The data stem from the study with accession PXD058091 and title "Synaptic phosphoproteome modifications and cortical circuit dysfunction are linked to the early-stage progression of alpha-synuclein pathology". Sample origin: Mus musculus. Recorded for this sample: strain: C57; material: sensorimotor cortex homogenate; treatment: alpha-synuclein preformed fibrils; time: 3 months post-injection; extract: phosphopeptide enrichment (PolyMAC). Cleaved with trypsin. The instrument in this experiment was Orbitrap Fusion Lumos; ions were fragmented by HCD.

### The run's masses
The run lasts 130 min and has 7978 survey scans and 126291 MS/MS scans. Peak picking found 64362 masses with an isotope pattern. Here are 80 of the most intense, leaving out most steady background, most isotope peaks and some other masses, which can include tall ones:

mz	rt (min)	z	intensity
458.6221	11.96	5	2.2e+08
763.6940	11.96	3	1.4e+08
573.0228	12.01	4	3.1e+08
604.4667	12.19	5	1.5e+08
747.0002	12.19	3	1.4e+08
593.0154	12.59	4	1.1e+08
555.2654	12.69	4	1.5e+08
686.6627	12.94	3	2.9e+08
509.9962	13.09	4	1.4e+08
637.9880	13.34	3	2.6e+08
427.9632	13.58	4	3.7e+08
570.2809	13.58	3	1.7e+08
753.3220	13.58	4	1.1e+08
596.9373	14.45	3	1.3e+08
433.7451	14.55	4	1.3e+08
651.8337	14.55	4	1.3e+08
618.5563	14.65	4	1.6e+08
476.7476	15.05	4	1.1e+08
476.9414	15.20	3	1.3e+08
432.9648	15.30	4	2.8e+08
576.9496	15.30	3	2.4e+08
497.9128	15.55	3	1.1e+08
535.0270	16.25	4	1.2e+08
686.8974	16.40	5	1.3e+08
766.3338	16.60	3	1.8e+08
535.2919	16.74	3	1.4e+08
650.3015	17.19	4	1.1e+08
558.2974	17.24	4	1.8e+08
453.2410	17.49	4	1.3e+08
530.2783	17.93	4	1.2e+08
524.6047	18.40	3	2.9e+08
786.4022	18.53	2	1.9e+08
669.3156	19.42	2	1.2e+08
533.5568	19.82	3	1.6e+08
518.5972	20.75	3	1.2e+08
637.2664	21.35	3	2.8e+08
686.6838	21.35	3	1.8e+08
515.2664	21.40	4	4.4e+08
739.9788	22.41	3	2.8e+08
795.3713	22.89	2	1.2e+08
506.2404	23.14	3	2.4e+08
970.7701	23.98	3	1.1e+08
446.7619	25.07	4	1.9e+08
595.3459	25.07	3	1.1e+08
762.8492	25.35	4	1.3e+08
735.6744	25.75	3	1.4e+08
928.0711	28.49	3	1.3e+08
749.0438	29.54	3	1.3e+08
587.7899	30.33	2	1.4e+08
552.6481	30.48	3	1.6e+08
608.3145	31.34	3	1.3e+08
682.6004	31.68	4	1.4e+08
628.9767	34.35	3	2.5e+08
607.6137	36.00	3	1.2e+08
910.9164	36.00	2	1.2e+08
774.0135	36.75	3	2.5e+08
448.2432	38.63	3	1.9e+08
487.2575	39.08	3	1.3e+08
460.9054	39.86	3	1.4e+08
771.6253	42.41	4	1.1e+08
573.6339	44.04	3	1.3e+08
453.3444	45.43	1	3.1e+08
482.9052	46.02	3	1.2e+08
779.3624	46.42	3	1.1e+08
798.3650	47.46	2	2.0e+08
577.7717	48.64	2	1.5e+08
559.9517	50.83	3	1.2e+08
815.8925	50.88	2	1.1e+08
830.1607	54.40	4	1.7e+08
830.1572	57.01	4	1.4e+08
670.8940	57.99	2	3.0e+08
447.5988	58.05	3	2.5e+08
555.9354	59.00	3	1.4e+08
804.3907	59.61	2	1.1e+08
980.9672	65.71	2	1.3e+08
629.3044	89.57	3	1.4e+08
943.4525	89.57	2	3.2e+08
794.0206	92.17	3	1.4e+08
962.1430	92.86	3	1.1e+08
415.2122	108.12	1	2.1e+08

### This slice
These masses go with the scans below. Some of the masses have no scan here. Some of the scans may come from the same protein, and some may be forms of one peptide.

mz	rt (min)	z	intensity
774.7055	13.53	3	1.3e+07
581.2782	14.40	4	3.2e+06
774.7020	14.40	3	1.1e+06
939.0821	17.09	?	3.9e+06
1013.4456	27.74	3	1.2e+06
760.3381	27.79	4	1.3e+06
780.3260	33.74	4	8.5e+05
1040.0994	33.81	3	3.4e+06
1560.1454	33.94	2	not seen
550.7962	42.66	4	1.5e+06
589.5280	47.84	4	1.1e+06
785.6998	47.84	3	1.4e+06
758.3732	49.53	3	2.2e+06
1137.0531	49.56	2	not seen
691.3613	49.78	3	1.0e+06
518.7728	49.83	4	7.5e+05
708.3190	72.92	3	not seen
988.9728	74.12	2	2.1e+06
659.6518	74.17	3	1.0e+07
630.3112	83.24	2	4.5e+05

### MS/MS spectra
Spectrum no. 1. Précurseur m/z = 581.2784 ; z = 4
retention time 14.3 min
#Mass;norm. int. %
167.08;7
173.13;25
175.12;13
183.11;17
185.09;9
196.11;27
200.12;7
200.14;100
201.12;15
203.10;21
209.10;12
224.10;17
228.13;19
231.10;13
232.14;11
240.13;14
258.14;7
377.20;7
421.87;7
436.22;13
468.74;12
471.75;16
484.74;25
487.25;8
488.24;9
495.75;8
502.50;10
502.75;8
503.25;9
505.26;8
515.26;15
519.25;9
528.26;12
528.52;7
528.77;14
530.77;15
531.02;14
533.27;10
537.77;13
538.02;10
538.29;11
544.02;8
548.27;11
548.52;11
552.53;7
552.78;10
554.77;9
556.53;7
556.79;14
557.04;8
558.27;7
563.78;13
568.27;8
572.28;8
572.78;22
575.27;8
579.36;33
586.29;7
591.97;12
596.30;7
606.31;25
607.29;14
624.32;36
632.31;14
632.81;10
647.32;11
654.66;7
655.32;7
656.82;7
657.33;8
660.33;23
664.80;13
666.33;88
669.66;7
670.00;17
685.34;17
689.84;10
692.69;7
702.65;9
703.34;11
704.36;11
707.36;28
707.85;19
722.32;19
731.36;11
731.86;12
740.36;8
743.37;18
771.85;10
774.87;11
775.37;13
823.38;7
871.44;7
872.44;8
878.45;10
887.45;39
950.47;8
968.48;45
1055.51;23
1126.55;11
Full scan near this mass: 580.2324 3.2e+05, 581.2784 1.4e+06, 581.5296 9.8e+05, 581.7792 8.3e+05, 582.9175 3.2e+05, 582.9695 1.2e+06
ID: NLGS(ph)PPKSPTHASPQHTQTEK (prob. 90%); or NLGSPPKS(ph)PTHASPQHTQTEK (prob. 5%)
Peak assignments under the best match:
200.14 a(2)
228.13 b(2)
258.14 y(2)-H2O
377.20 y(3)
421.87 y(11)+++
436.22 y(7)++
484.74 y(8)++
487.25 y(4)-H2O
488.24 y(4)-NH3
505.26 y(4)
519.25 y(9)-H2O++
528.26 y(9)++
528.77 y(9)++ isotope
554.77 y(10)-H2O++
556.79 precursor-H3PO4++++
557.04 precursor-H3PO4++++ isotope
563.78 y(10)++
591.97 y(16)+++
606.31 y(5)
624.32 y(17)+++
632.31 y(11)++
731.36 y(13)++
731.86 y(13)++ isotope
743.37 y(6)
774.87 y(14)++
871.44 y(7)
872.44 y(7) isotope
878.45 y(16)-H2O++
887.45 y(16)++
950.47 y(8)-H2O
968.48 y(8)
1055.51 y(9)
1126.55 y(10)

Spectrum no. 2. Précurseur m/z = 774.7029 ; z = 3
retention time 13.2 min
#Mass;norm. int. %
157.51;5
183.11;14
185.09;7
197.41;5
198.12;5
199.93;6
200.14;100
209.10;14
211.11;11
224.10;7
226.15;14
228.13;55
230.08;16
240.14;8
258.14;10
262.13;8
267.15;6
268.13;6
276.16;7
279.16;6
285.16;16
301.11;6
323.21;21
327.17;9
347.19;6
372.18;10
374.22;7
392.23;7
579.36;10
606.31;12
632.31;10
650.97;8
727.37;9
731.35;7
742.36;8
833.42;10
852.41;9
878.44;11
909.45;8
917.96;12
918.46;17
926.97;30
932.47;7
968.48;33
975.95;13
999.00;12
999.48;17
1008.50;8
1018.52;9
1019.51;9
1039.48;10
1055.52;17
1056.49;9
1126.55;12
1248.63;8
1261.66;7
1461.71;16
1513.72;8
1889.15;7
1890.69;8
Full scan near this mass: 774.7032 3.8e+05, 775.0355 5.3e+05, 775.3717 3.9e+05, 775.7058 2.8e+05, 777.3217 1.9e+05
The same neutral mass as scan 1, in a different charge state. A modification may sit on another residue here, which would move the fragments between the two sites. Recurring here: that scan's b(2), y(5), y(8), y(9), y(10), y(11)++ and y(13)++.
ID: NLGSPPKS(ph)PTHASPQHTQTEK (prob. 99%)
Peak assignments:
185.09 internal SP
200.14 a(2)
209.10 internal HA
211.11 b(2)-NH3
226.15 internal PK
228.13 b(2)
258.14 y(2)-H2O
267.15 b(3)-H2O
268.13 b(3)-NH3
276.16 y(2)
285.16 b(3)
323.21 internal PPK
372.18 b(4)
606.31 y(5)
632.31 y(11)++
731.35 y(13)++
878.44 y(16)-H3PO4++
926.97 y(17)-H3PO4++
968.48 y(8)
975.95 y(17)++
999.00 y(19)-H3PO4++
1039.48 y(19)-NH3++
1055.52 y(9)
1126.55 y(10)
1461.71 y(13)

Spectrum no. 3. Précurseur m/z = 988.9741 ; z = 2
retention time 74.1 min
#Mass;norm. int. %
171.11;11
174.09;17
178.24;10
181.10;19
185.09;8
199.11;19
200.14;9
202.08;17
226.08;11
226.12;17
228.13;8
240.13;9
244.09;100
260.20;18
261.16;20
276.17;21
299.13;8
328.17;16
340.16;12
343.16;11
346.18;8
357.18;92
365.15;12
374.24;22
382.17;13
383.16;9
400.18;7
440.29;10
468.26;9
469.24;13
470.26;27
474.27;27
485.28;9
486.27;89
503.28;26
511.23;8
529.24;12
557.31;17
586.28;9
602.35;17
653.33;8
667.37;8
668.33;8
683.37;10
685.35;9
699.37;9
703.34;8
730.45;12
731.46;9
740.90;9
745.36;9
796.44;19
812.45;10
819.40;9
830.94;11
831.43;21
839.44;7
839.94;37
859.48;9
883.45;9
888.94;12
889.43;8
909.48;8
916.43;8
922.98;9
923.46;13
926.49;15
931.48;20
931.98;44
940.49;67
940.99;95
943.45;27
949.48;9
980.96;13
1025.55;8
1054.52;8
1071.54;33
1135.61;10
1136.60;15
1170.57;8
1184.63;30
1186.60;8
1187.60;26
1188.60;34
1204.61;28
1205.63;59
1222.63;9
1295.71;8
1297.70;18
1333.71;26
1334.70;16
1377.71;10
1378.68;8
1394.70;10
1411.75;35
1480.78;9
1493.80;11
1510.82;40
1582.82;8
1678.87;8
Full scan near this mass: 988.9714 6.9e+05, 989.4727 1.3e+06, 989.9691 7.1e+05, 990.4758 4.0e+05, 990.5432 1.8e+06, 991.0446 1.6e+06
ID: NSPTFKS(ph)FEEKVENLK (prob. 85%)
Peak assignments:
174.09 a(2)
202.08 b(2)
260.20 y(2)
299.13 b(3)
374.24 y(3)
382.17 b(4)-H2O
383.16 b(4)-NH3
400.18 b(4)
485.28 y(4)-H2O
503.28 y(4)
529.24 b(5)-H2O
602.35 y(5)
730.45 y(6)
839.44 y(14)-H3PO4++
859.48 y(7)
1135.61 y(9)
1204.61 y(10)-H3PO4

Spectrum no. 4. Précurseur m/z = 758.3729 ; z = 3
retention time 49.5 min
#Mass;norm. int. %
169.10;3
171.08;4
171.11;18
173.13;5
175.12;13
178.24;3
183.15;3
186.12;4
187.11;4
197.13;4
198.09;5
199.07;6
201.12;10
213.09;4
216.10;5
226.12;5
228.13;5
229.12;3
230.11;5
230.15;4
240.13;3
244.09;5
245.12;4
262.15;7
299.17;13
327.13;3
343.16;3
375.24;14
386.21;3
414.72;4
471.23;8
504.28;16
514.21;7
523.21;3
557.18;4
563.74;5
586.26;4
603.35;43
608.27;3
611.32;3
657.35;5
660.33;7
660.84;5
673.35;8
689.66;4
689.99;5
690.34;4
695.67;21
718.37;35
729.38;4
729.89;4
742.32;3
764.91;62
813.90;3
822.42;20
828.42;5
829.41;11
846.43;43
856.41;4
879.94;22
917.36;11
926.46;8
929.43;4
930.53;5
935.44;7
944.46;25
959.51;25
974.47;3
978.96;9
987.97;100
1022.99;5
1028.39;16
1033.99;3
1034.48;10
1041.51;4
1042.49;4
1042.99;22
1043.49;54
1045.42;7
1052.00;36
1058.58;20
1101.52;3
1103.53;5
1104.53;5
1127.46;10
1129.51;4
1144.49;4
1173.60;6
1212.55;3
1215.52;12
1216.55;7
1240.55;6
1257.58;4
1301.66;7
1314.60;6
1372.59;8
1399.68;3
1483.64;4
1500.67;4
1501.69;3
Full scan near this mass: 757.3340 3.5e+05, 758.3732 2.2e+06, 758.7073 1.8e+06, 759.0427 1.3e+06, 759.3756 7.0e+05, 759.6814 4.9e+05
ID: AVQSEDDARQDVIQDVEISR (prob. 99%)
Peak assignments:
171.11 b(2)
173.13 internal IS-CO
175.12 y(1)
198.09 internal QS-H2O
201.12 internal IS
216.10 internal QS
228.13 internal VQ
229.12 internal VE
244.09 internal QD
245.12 y(2)-NH3
262.15 y(2)
299.17 b(3)
343.16 internal QDV
375.24 y(3)
386.21 b(4)
414.72 y(7)-H2O++
471.23 internal DARQ
504.28 y(4)
603.35 y(5)
608.27 b(11)++
718.37 y(6)
764.91 y(13)++
822.42 y(14)++
828.42 y(7)-H2O
829.41 y(7)-NH3
846.43 y(7)
879.94 y(15)++
935.44 y(16)-H2O++
944.46 y(16)++
959.51 y(8)
978.96 y(17)-H2O++
987.97 y(17)++
1042.99 y(18)-H2O++
1043.49 y(18)-NH3++
1052.00 y(18)++
1058.58 y(9)
1173.60 y(10)
1215.52 b(11)
1301.66 y(11)
1314.60 b(12)

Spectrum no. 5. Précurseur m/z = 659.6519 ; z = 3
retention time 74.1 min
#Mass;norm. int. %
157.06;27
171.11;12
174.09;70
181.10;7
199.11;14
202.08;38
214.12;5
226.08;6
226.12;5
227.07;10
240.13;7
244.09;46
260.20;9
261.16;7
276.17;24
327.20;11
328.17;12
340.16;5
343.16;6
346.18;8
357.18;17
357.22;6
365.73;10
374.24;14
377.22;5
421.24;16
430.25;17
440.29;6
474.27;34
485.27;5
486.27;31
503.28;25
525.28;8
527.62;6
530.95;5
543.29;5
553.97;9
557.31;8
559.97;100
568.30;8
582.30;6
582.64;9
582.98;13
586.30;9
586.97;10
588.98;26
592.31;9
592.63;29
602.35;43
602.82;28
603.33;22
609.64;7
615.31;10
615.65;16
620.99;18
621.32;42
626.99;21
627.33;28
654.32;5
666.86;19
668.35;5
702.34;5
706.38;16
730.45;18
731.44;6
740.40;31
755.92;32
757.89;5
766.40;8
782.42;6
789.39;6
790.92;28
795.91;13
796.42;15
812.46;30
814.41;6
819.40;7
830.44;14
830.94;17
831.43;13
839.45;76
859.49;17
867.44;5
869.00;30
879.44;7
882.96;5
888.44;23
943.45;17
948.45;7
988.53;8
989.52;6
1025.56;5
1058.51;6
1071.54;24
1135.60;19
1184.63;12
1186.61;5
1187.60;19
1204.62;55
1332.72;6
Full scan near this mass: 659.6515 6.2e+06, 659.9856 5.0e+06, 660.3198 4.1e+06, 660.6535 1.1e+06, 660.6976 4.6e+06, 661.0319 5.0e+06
Same neutral mass as scan 3, in a different charge state and at about the same time. The peaks in common include that scan's b(2), y(2), y(3), y(4), y(5), y(6), y(7) and y(9).
ID: NSPTFKS(ph)FEEKVENLK (prob. 99%)
Peak assignments:
174.09 a(2)
202.08 b(2)
260.20 y(2)
328.17 internal PTF-H2O
343.16 internal VEN
346.18 internal PTF
357.18 internal ENL
357.22 y(3)-NH3
365.73 y(6)++
374.24 y(3)
377.22 internal TFK
421.24 y(7)-H2O++
430.25 y(7)++
474.27 internal PTFK
485.27 y(4)-H2O
503.28 y(4)
568.30 y(9)++
592.63 y(14)+++
602.35 y(5)
602.82 y(10)-H3PO4++
626.99 precursor-H3PO4+++
627.33 precursor-H3PO4+++ isotope
666.86 y(11)-H3PO4++
730.45 y(6)
740.40 y(12)-H3PO4++
789.39 y(12)++
790.92 y(13)-H3PO4++
839.45 y(14)-H3PO4++
859.49 y(7)
879.44 y(14)-H2O++
882.96 y(15)-H3PO4++
888.44 y(14)++
988.53 y(8)
1135.60 y(9)
1204.62 y(10)-H3PO4
1332.72 y(11)-H3PO4

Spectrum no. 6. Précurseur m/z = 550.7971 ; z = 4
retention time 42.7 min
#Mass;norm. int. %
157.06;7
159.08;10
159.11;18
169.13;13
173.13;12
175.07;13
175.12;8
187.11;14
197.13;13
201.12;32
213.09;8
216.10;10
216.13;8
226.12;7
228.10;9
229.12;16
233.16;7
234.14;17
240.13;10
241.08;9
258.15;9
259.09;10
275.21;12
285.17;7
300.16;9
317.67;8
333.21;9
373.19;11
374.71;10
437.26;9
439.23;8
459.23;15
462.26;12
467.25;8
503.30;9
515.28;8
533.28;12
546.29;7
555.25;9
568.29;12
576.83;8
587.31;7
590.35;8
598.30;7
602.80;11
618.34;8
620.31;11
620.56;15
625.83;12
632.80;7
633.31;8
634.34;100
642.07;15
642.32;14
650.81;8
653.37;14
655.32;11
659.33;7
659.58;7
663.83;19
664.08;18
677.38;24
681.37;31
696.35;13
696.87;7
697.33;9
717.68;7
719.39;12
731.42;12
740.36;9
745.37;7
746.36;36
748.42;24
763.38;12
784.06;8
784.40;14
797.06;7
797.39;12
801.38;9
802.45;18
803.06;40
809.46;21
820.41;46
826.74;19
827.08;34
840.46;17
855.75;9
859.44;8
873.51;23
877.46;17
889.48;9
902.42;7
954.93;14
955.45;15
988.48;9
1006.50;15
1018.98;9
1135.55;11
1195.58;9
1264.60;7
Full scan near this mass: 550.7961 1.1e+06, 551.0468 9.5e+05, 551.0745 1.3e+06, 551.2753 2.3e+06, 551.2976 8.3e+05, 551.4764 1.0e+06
ID: QRPEGIKPVFDLGETEEKK (prob. 99%)
Peak assignments:
258.15 y(4)-H2O++
275.21 y(2)
285.17 b(2)
300.16 internal EGI
317.67 y(5)++
373.19 y(6)-H2O++
459.23 internal PVFD
467.25 y(8)++
503.30 b(9)++
515.28 y(4)-H2O
533.28 y(4)
546.29 precursor-H2O++++
568.29 b(5)
576.83 b(10)++
598.30 y(10)++
625.83 b(11)-NH3++
634.34 y(5)
653.37 a(6)
681.37 b(6)
696.35 y(12)++
719.39 b(13)++
745.37 y(6)-H2O
746.36 y(6)-NH3
763.38 y(6)
809.46 b(7)
820.41 y(7)
889.48 b(8)-NH3
1195.58 y(10)

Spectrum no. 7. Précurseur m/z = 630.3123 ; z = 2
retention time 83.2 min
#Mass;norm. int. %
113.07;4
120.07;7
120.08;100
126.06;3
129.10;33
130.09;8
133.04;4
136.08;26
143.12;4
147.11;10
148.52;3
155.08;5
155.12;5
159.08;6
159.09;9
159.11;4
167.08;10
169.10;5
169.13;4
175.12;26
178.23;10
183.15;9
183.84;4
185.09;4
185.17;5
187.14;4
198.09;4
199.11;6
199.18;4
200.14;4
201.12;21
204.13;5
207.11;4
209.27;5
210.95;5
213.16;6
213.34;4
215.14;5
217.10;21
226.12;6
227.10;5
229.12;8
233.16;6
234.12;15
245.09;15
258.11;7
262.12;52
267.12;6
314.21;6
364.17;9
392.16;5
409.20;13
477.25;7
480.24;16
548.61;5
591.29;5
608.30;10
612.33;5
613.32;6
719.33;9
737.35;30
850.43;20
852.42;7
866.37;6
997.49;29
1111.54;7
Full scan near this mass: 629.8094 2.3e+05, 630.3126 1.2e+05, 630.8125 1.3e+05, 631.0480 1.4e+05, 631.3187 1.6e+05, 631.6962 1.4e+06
ID: no confident match
Some peaks fit a peptide that may have been co-isolated: FNFLEQAFDK (2+, m/z 629.81): y(1) 147.11, b(2) 262.12, y(4) 480.24, y(5) 608.30, y(6) 737.35, y(7) 850.43, y(8) 997.49, y(9) 1111.54

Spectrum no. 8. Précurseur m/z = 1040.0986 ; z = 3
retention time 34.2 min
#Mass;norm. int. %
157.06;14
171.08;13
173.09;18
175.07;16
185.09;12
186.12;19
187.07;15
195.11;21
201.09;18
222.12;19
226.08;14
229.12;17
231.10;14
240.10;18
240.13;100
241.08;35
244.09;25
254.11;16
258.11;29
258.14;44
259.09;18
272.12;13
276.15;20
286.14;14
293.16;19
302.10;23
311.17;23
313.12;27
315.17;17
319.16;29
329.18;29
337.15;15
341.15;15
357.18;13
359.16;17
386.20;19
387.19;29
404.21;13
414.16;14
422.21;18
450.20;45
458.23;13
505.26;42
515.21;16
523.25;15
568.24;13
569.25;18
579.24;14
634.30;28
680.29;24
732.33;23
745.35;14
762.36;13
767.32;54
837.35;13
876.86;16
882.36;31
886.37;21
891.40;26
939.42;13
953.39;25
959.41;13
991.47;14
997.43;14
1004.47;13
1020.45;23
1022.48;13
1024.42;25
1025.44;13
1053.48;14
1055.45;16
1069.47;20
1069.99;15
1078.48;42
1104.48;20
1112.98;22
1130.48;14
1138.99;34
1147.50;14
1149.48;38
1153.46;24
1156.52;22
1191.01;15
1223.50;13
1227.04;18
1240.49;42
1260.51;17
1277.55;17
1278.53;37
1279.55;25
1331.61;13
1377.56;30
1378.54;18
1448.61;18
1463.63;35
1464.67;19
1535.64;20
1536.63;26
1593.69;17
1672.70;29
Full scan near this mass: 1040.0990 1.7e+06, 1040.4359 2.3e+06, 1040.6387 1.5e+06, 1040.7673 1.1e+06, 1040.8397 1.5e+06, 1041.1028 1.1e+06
ID: SSSSTTASSS(ph)PSTVVHSAHSEAADSTEMGDK (prob. 55%); or SSSSTTASS(ph)SPSTVVHSAHSEAADSTEMGDK (prob. 5%); or SSSSTT(ph)ASSSPSTVVHSAHSEAADSTEMGDK (prob. 5%); or SSSST(ph)TASSSPSTVVHSAHSEAADSTEMGDK (prob. 5%)
Peak assignments under the best match:
157.06 b(2)-H2O
175.07 b(2)
244.09 b(3)-H2O
254.11 internal EAA-H2O
258.11 internal AAD
272.12 internal EAA
286.14 internal PST
319.16 y(3)
359.16 internal SEAA
450.20 y(4)
568.24 y(11)-H2O++
579.24 y(5)
680.29 y(6)
767.32 y(7)
882.36 y(8)
886.37 y(17)++
953.39 y(9)
1024.42 y(10)
1069.47 y(21)-H2O++
1069.99 b(23)-H3PO4++
1078.48 y(21)++
1112.98 y(22)-H3PO4++
1153.46 y(11)
1156.52 y(23)-H3PO4++
1223.50 y(12)-NH3
1240.49 y(12)
1377.56 y(13)
1448.61 y(14)
1463.63 y(29)-H2O++
1535.64 y(15)
1536.63 y(15) isotope
1672.70 y(16)

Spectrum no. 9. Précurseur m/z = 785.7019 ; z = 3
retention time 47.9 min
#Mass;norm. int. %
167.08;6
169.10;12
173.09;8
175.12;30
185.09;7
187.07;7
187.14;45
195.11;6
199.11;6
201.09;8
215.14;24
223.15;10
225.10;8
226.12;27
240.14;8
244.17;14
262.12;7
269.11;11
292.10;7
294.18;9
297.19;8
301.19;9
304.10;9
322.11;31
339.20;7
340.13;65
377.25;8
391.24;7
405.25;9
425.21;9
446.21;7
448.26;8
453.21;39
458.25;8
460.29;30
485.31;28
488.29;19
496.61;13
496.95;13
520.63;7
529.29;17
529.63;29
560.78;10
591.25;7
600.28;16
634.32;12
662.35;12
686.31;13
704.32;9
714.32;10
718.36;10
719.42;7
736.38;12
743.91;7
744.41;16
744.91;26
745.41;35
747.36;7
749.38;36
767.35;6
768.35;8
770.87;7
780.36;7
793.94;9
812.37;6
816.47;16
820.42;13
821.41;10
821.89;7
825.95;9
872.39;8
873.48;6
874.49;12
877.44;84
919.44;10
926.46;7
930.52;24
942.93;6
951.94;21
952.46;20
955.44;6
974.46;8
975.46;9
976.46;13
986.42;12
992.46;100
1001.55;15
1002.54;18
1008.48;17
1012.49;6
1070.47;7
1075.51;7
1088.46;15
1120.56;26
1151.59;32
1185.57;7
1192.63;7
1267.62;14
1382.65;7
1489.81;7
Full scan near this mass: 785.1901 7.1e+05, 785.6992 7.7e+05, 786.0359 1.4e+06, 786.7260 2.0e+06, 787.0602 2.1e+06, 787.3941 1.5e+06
ID: DSHLFNTGTDFKDGASSDSVVR (prob. 99%)
Peak assignments:
175.12 y(1)
225.10 internal SH
262.12 internal FN
322.11 b(3)-H2O
340.13 b(3)
425.21 a(4)
453.21 b(4)
460.29 y(4)
560.78 y(11)++
600.28 b(5)
634.32 y(12)++
662.35 y(6)
714.32 b(6)
747.36 y(21)+++
749.38 y(7)
770.87 y(15)++
820.42 y(8)
872.39 b(8)
877.44 y(9)
942.93 y(18)-H2O++
951.94 y(18)++
974.46 y(10)-H2O
975.46 y(10)-H2O isotope
992.46 y(10)
1008.48 y(19)++
1088.46 b(10)
1120.56 y(11)
1267.62 y(12)
1382.65 y(13)

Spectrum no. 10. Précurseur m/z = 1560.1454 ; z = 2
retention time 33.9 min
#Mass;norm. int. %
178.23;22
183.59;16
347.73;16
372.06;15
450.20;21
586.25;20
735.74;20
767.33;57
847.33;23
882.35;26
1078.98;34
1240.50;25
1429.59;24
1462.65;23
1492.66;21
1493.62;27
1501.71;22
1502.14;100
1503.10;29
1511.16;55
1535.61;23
ID: SSSSTTASSS(ph)PSTVVHSAHSEAADSTEMGDK as its M+1 isotope (prob. 15%); or SS(ph)SSTTASSSPSTVVHSAHSEAADSTEMGDK as its M+1 isotope (prob. 5%); or SSSS(ph)TTASSSPSTVVHSAHSEAADSTEMGDK as its M+1 isotope (prob. 5%); or SSS(ph)STTASSSPSTVVHSAHSEAADSTEMGDK as its M+1 isotope (prob. 5%)
Peak assignments under the best match:
450.20 y(4)
767.33 y(7)
882.35 y(8)
1240.50 y(12)
1535.61 y(15)

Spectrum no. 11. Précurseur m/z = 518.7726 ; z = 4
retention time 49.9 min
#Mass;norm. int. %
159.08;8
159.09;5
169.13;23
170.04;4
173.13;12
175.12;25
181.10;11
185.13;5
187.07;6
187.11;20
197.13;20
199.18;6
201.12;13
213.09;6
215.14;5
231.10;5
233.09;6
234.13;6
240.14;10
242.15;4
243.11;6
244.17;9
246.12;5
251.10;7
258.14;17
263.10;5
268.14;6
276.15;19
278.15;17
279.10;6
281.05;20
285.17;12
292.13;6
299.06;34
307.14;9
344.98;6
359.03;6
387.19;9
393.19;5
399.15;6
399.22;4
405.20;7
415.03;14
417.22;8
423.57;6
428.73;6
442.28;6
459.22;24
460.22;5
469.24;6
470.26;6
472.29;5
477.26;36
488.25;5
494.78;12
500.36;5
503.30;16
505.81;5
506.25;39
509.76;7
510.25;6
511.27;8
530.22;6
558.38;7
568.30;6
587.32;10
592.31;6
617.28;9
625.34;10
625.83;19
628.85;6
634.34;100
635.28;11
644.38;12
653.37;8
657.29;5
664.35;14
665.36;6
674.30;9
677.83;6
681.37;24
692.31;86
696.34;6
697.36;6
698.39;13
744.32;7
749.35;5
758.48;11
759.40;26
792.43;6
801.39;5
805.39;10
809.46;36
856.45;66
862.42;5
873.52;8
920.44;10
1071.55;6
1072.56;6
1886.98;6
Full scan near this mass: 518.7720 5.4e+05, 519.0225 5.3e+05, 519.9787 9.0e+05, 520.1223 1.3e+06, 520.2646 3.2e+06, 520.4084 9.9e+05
Against scan 6, the neutral mass is about 128.10 Da lighter. The peaks in common include that scan's b(2), b(6), b(7) and b(9)++. Moved by the same mass: scan 6's y(5) to 506.25 (y(4) here), y(6) to 635.28 (y(5) here), y(7) to 692.31 (y(6) here).
ID: QRPEGIKPVFDLGETEEK (prob. 99%)
Peak assignments:
258.14 y(2)-H2O
268.14 b(2)-NH3
276.15 y(2)
285.17 b(2)
387.19 y(3)-H2O
405.20 y(3)
459.22 internal PVFD
472.29 internal KPVF
494.78 b(9)-NH3++
503.30 b(9)++
506.25 y(4)
511.27 b(4)
617.28 y(5)-H2O
625.34 b(11)-H2O++
625.83 b(11)-NH3++
634.34 b(11)++
635.28 y(5)
653.37 a(6)
664.35 b(6)-NH3
674.30 y(6)-H2O
681.37 b(6)
692.31 y(6)
696.34 y(12)++
792.43 b(7)-NH3
805.39 y(7)
809.46 b(7)
920.44 y(8)

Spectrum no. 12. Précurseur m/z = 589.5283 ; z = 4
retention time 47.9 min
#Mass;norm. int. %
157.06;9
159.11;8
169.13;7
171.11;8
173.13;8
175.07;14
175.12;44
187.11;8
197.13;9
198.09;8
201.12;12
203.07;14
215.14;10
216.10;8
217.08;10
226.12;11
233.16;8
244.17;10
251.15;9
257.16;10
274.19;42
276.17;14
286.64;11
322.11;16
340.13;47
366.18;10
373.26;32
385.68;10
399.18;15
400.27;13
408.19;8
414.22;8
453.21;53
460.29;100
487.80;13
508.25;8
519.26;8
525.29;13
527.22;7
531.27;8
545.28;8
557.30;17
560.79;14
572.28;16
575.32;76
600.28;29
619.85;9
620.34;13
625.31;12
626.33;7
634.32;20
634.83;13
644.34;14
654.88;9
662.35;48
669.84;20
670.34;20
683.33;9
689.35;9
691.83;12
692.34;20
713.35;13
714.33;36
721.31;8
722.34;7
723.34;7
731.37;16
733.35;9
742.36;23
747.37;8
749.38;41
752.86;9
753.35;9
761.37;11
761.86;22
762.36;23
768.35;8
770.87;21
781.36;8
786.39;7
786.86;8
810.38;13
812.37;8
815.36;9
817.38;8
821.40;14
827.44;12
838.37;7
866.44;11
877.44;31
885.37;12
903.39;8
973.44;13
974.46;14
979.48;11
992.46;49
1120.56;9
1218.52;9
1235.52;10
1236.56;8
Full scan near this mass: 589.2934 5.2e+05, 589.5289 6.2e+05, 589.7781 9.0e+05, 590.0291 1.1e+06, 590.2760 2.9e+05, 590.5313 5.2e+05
The same neutral mass as scan 9, at another charge and at about the same time. Recurring here: scan 9's y(7), y(9), y(10), y(11), y(11)++, y(12)++, y(15)++ and y(21)+++.
ID: DSHLFNTGTDFKDGASSDSVVR (prob. 99%)
Peak assignments:
159.11 internal SV-CO
175.07 a(2)
175.12 y(1)
187.11 internal SV
198.09 internal NT-H2O
203.07 b(2)
216.10 internal NT
217.08 internal TD
251.15 internal HL
257.16 y(2)-NH3
274.19 y(2)
276.17 internal FK
322.11 b(3)-H2O
340.13 b(3)
373.26 y(3)
399.18 b(7)-H2O++
408.19 b(7)++
453.21 b(4)
460.29 y(4)
557.30 y(5)-H2O
560.79 y(11)++
572.28 a(5)
575.32 y(5)
600.28 b(5)
625.31 y(12)-H2O++
634.32 y(12)++
644.34 y(6)-H2O
662.35 y(6)
683.33 y(13)-NH3++
691.83 y(13)++
692.34 y(13)++ isotope
714.33 b(6)
731.37 y(7)-H2O
733.35 y(14)-H2O++
742.36 y(14)++
747.37 y(21)+++
749.38 y(7)
761.86 y(15)-H2O++
762.36 y(15)-NH3++
768.35 b(14)++
770.87 y(15)++
815.36 b(7)
821.40 y(16)++
838.37 b(16)-H2O++
877.44 y(9)
973.44 b(9)
974.46 y(10)-H2O
992.46 y(10)
1120.56 y(11)
1218.52 b(11)-NH3
1235.52 b(11)

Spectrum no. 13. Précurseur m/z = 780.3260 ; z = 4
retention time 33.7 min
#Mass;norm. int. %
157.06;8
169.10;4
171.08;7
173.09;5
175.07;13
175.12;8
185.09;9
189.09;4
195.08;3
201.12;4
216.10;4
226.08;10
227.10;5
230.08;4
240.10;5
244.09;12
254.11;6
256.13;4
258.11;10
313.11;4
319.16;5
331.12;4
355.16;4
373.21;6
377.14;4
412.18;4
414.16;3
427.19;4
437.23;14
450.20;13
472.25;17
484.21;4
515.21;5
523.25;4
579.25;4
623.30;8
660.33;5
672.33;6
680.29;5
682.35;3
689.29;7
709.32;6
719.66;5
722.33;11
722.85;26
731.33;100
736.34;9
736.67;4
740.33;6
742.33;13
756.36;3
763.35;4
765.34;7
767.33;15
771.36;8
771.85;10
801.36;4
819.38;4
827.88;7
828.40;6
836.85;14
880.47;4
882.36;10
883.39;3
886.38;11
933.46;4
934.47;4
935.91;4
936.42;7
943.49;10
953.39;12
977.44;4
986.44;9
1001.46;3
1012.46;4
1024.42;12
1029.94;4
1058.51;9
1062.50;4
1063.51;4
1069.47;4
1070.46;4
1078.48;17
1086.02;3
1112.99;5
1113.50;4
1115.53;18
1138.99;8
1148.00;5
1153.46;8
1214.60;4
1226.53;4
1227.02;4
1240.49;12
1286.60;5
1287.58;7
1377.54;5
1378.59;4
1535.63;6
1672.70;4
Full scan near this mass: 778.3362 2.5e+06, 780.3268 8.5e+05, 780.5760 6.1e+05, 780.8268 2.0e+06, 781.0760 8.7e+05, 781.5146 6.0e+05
ID: SSSSTTASSS(ph)PSTVVHSAHSEAADSTEMGDK (prob. 60%); or SSSSTTAS(ph)SSPSTVVHSAHSEAADSTEMGDK (prob. 10%); or SSS(ph)STTASSSPSTVVHSAHSEAADSTEMGDK (prob. 5%); or SSSSTT(ph)ASSSPSTVVHSAHSEAADSTEMGDK (prob. 5%)
Peak assignments under the best match:
157.06 b(2)-H2O
175.07 b(2)
244.09 b(3)-H2O
258.11 internal AAD
319.16 y(3)
331.12 b(4)-H2O
450.20 y(4)
579.25 y(5)
680.29 y(6)
689.29 y(13)++
767.33 y(7)
836.85 y(16)++
882.36 y(8)
886.38 y(17)++
935.91 y(18)++
936.42 y(18)++ isotope
953.39 y(9)
977.44 y(19)-H2O++
986.44 y(19)++
1024.42 y(10)
1029.94 y(20)++
1069.47 y(21)-H2O++
1078.48 y(21)++
1112.99 y(22)-H3PO4++
1153.46 y(11)
1240.49 y(12)
1377.54 y(13)
1535.63 y(15)
1672.70 y(16)

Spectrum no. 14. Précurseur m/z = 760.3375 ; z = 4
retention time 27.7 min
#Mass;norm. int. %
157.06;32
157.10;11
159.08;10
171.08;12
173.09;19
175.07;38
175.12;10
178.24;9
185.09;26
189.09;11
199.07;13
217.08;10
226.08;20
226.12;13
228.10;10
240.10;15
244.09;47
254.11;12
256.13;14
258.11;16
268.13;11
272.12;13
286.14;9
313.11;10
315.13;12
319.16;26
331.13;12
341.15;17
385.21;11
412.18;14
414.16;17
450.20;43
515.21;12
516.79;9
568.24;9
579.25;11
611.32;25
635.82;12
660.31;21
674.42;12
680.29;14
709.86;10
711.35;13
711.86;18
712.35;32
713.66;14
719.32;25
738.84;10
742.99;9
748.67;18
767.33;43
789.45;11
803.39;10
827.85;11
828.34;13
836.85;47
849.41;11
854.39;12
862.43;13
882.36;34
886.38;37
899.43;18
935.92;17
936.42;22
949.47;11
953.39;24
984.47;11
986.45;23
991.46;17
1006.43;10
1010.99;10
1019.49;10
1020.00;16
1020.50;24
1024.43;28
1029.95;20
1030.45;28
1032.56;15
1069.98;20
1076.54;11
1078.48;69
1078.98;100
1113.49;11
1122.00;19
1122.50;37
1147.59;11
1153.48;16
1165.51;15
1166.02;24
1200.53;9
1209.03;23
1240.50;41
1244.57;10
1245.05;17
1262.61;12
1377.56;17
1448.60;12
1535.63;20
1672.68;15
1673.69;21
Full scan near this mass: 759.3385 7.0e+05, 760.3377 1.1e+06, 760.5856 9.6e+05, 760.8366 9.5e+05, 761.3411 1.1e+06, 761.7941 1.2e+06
ID: SSSSTTASSSPSTVVHSAHSEAADSTEMGDK (prob. 99%)
Peak assignments:
157.06 b(2)-H2O
157.10 internal SP-CO
159.08 internal AS
171.08 internal ST-H2O
173.09 internal TA
175.07 b(2)
185.09 internal SP
189.09 internal ST
199.07 internal SE-H2O
217.08 internal SE
244.09 b(3)-H2O
254.11 internal SSP-H2O
258.11 internal AAD
268.13 internal PST-H2O
272.12 internal SSP
286.14 internal PST
319.16 y(3)
331.13 b(4)-H2O
385.21 internal PSTV
450.20 y(4)
568.24 y(11)-H2O++
579.25 y(5)
680.29 y(6)
719.32 y(21)+++
767.33 y(7)
827.85 y(16)-H2O++
828.34 y(16)-NH3++
836.85 y(16)++
882.36 y(8)
886.38 y(17)++
935.92 y(18)++
936.42 y(18)++ isotope
953.39 y(9)
986.45 y(19)++
1024.43 y(10)
1029.95 y(20)++
1030.45 y(20)++ isotope
1069.98 b(23)-H2O++
1078.48 y(21)++
1078.98 b(23)++
1113.49 y(22)-NH3++
1122.00 y(22)++
1122.50 y(22)++ isotope
1153.48 y(11)
1165.51 y(23)++
1166.02 y(23)++ isotope
1200.53 y(24)-NH3++
1209.03 y(24)++
1240.50 y(12)
1377.56 y(13)
1448.60 y(14)
1535.63 y(15)
1672.68 y(16)
1673.69 y(16) isotope

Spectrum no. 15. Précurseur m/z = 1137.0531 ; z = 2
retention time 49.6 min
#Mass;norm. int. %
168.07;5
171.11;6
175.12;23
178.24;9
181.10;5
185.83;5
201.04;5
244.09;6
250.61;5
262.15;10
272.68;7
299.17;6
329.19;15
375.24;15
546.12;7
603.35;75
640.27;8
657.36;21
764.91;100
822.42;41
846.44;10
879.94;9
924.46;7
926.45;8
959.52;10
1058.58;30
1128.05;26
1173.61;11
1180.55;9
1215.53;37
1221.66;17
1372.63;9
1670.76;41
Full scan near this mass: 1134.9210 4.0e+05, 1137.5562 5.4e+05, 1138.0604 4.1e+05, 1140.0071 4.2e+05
The same neutral mass as scan 4, in a different charge state and at about the same time. Shared peaks include that scan's y(5), y(7), y(8), y(9), y(10), y(13)++, y(14)++ and y(15)++.
ID: AVQSEDDARQDVIQDVEISR (prob. 99%)
Peak assignments:
171.11 b(2)
175.12 y(1)
244.09 internal QD
262.15 y(2)
299.17 b(3)
375.24 y(3)
603.35 y(5)
764.91 y(13)++
822.42 y(14)++
846.44 y(7)
879.94 y(15)++
959.52 y(8)
1058.58 y(9)
1128.05 precursor-H2O++
1173.61 y(10)
1215.53 b(11)
1670.76 b(15)

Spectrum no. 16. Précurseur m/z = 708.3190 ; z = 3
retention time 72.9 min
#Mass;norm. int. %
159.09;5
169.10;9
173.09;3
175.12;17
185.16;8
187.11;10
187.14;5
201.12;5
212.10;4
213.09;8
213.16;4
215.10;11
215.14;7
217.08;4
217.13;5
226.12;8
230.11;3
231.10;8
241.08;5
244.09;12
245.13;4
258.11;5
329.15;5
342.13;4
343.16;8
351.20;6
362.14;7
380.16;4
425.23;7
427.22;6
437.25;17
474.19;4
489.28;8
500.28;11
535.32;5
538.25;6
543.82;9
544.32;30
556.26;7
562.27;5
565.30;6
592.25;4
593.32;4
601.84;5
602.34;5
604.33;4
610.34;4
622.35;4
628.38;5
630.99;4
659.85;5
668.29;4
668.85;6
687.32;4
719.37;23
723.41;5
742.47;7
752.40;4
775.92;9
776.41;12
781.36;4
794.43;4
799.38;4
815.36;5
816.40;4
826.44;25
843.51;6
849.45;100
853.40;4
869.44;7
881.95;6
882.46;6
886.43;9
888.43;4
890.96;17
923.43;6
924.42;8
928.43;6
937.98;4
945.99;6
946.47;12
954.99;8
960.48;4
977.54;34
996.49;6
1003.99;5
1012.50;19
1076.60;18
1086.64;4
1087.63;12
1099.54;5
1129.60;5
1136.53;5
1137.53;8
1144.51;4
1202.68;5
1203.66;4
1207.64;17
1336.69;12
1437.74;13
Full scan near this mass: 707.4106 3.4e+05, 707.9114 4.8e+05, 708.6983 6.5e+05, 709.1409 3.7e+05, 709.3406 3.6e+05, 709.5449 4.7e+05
ID: ATLSDSEIETN(deam)S(ph)ATSAIFGK (prob. 30%); or ATLS(ph)DSEIETNSATSAIFGK as its M+1 isotope (prob. 10%)
Peak assignments under the best match:
173.09 b(2)
187.11 y(2)-NH3
351.20 y(3)
535.32 y(5)
622.35 y(6)
723.41 y(7)
794.43 y(8)
799.38 b(8)-H2O
928.43 b(9)-H2O
1144.51 b(11)-H2O

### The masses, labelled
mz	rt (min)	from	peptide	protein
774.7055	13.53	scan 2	NLGSPPKS(ph)PTHASPQHTQTEK	Bltp3b
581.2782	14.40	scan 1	NLGS(ph)PPKSPTHASPQHTQTEK (site uncertain)	Bltp3b
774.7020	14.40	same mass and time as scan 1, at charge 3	NLGS(ph)PPKSPTHASPQHTQTEK (site uncertain)	Bltp3b
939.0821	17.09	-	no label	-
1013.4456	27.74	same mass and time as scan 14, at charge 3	SSSSTTASSSPSTVVHSAHSEAADSTEMGDK	Madd
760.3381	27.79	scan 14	SSSSTTASSSPSTVVHSAHSEAADSTEMGDK	Madd
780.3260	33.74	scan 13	SSSSTTASSS(ph)PSTVVHSAHSEAADSTEMGDK (uncertain)	Madd, if the peptide is right
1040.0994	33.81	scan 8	SSSSTTASSS(ph)PSTVVHSAHSEAADSTEMGDK (uncertain)	Madd, if the peptide is right
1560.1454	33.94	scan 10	SSSSTTASSS(ph)PSTVVHSAHSEAADSTEMGDK as its M+1 isotope (only a guess)	Madd, if the peptide is right
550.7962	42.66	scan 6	QRPEGIKPVFDLGETEEKK	Madd
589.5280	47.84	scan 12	DSHLFNTGTDFKDGASSDSVVR	Bltp3b
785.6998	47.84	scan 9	DSHLFNTGTDFKDGASSDSVVR	Bltp3b
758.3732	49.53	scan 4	AVQSEDDARQDVIQDVEISR	Madd
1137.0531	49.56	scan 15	AVQSEDDARQDVIQDVEISR	Madd
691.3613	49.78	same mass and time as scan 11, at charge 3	QRPEGIKPVFDLGETEEK	Madd
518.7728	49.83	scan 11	QRPEGIKPVFDLGETEEK	Madd
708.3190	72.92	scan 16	ATLSDSEIETN(deam)S(ph)ATSAIFGK (only a guess)	Madd, if the peptide is right
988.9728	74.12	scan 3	NSPTFKS(ph)FEEKVENLK	Tpd52 (or a close relative)
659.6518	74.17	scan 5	NSPTFKS(ph)FEEKVENLK	Tpd52 (or a close relative)
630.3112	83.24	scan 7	no label	-

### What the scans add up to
- Scans 1, 2, 9 and 12: 2 peptides of Bridge-like lipid transfer protein family member 3B (Bltp3b, A2RSJ4). These scans cover residues 411-431 and 1359-1380 of its 1457 residues.
- Scans 4, 6, 11, 14 and 15: 4 peptides of MAP kinase-activating death domain protein (Madd, Q80U28). These scans cover residues 699-729, 985-1004 and 1137-1155 of its 1577 residues. Scans 8, 10, 13 and 16 may belong here too.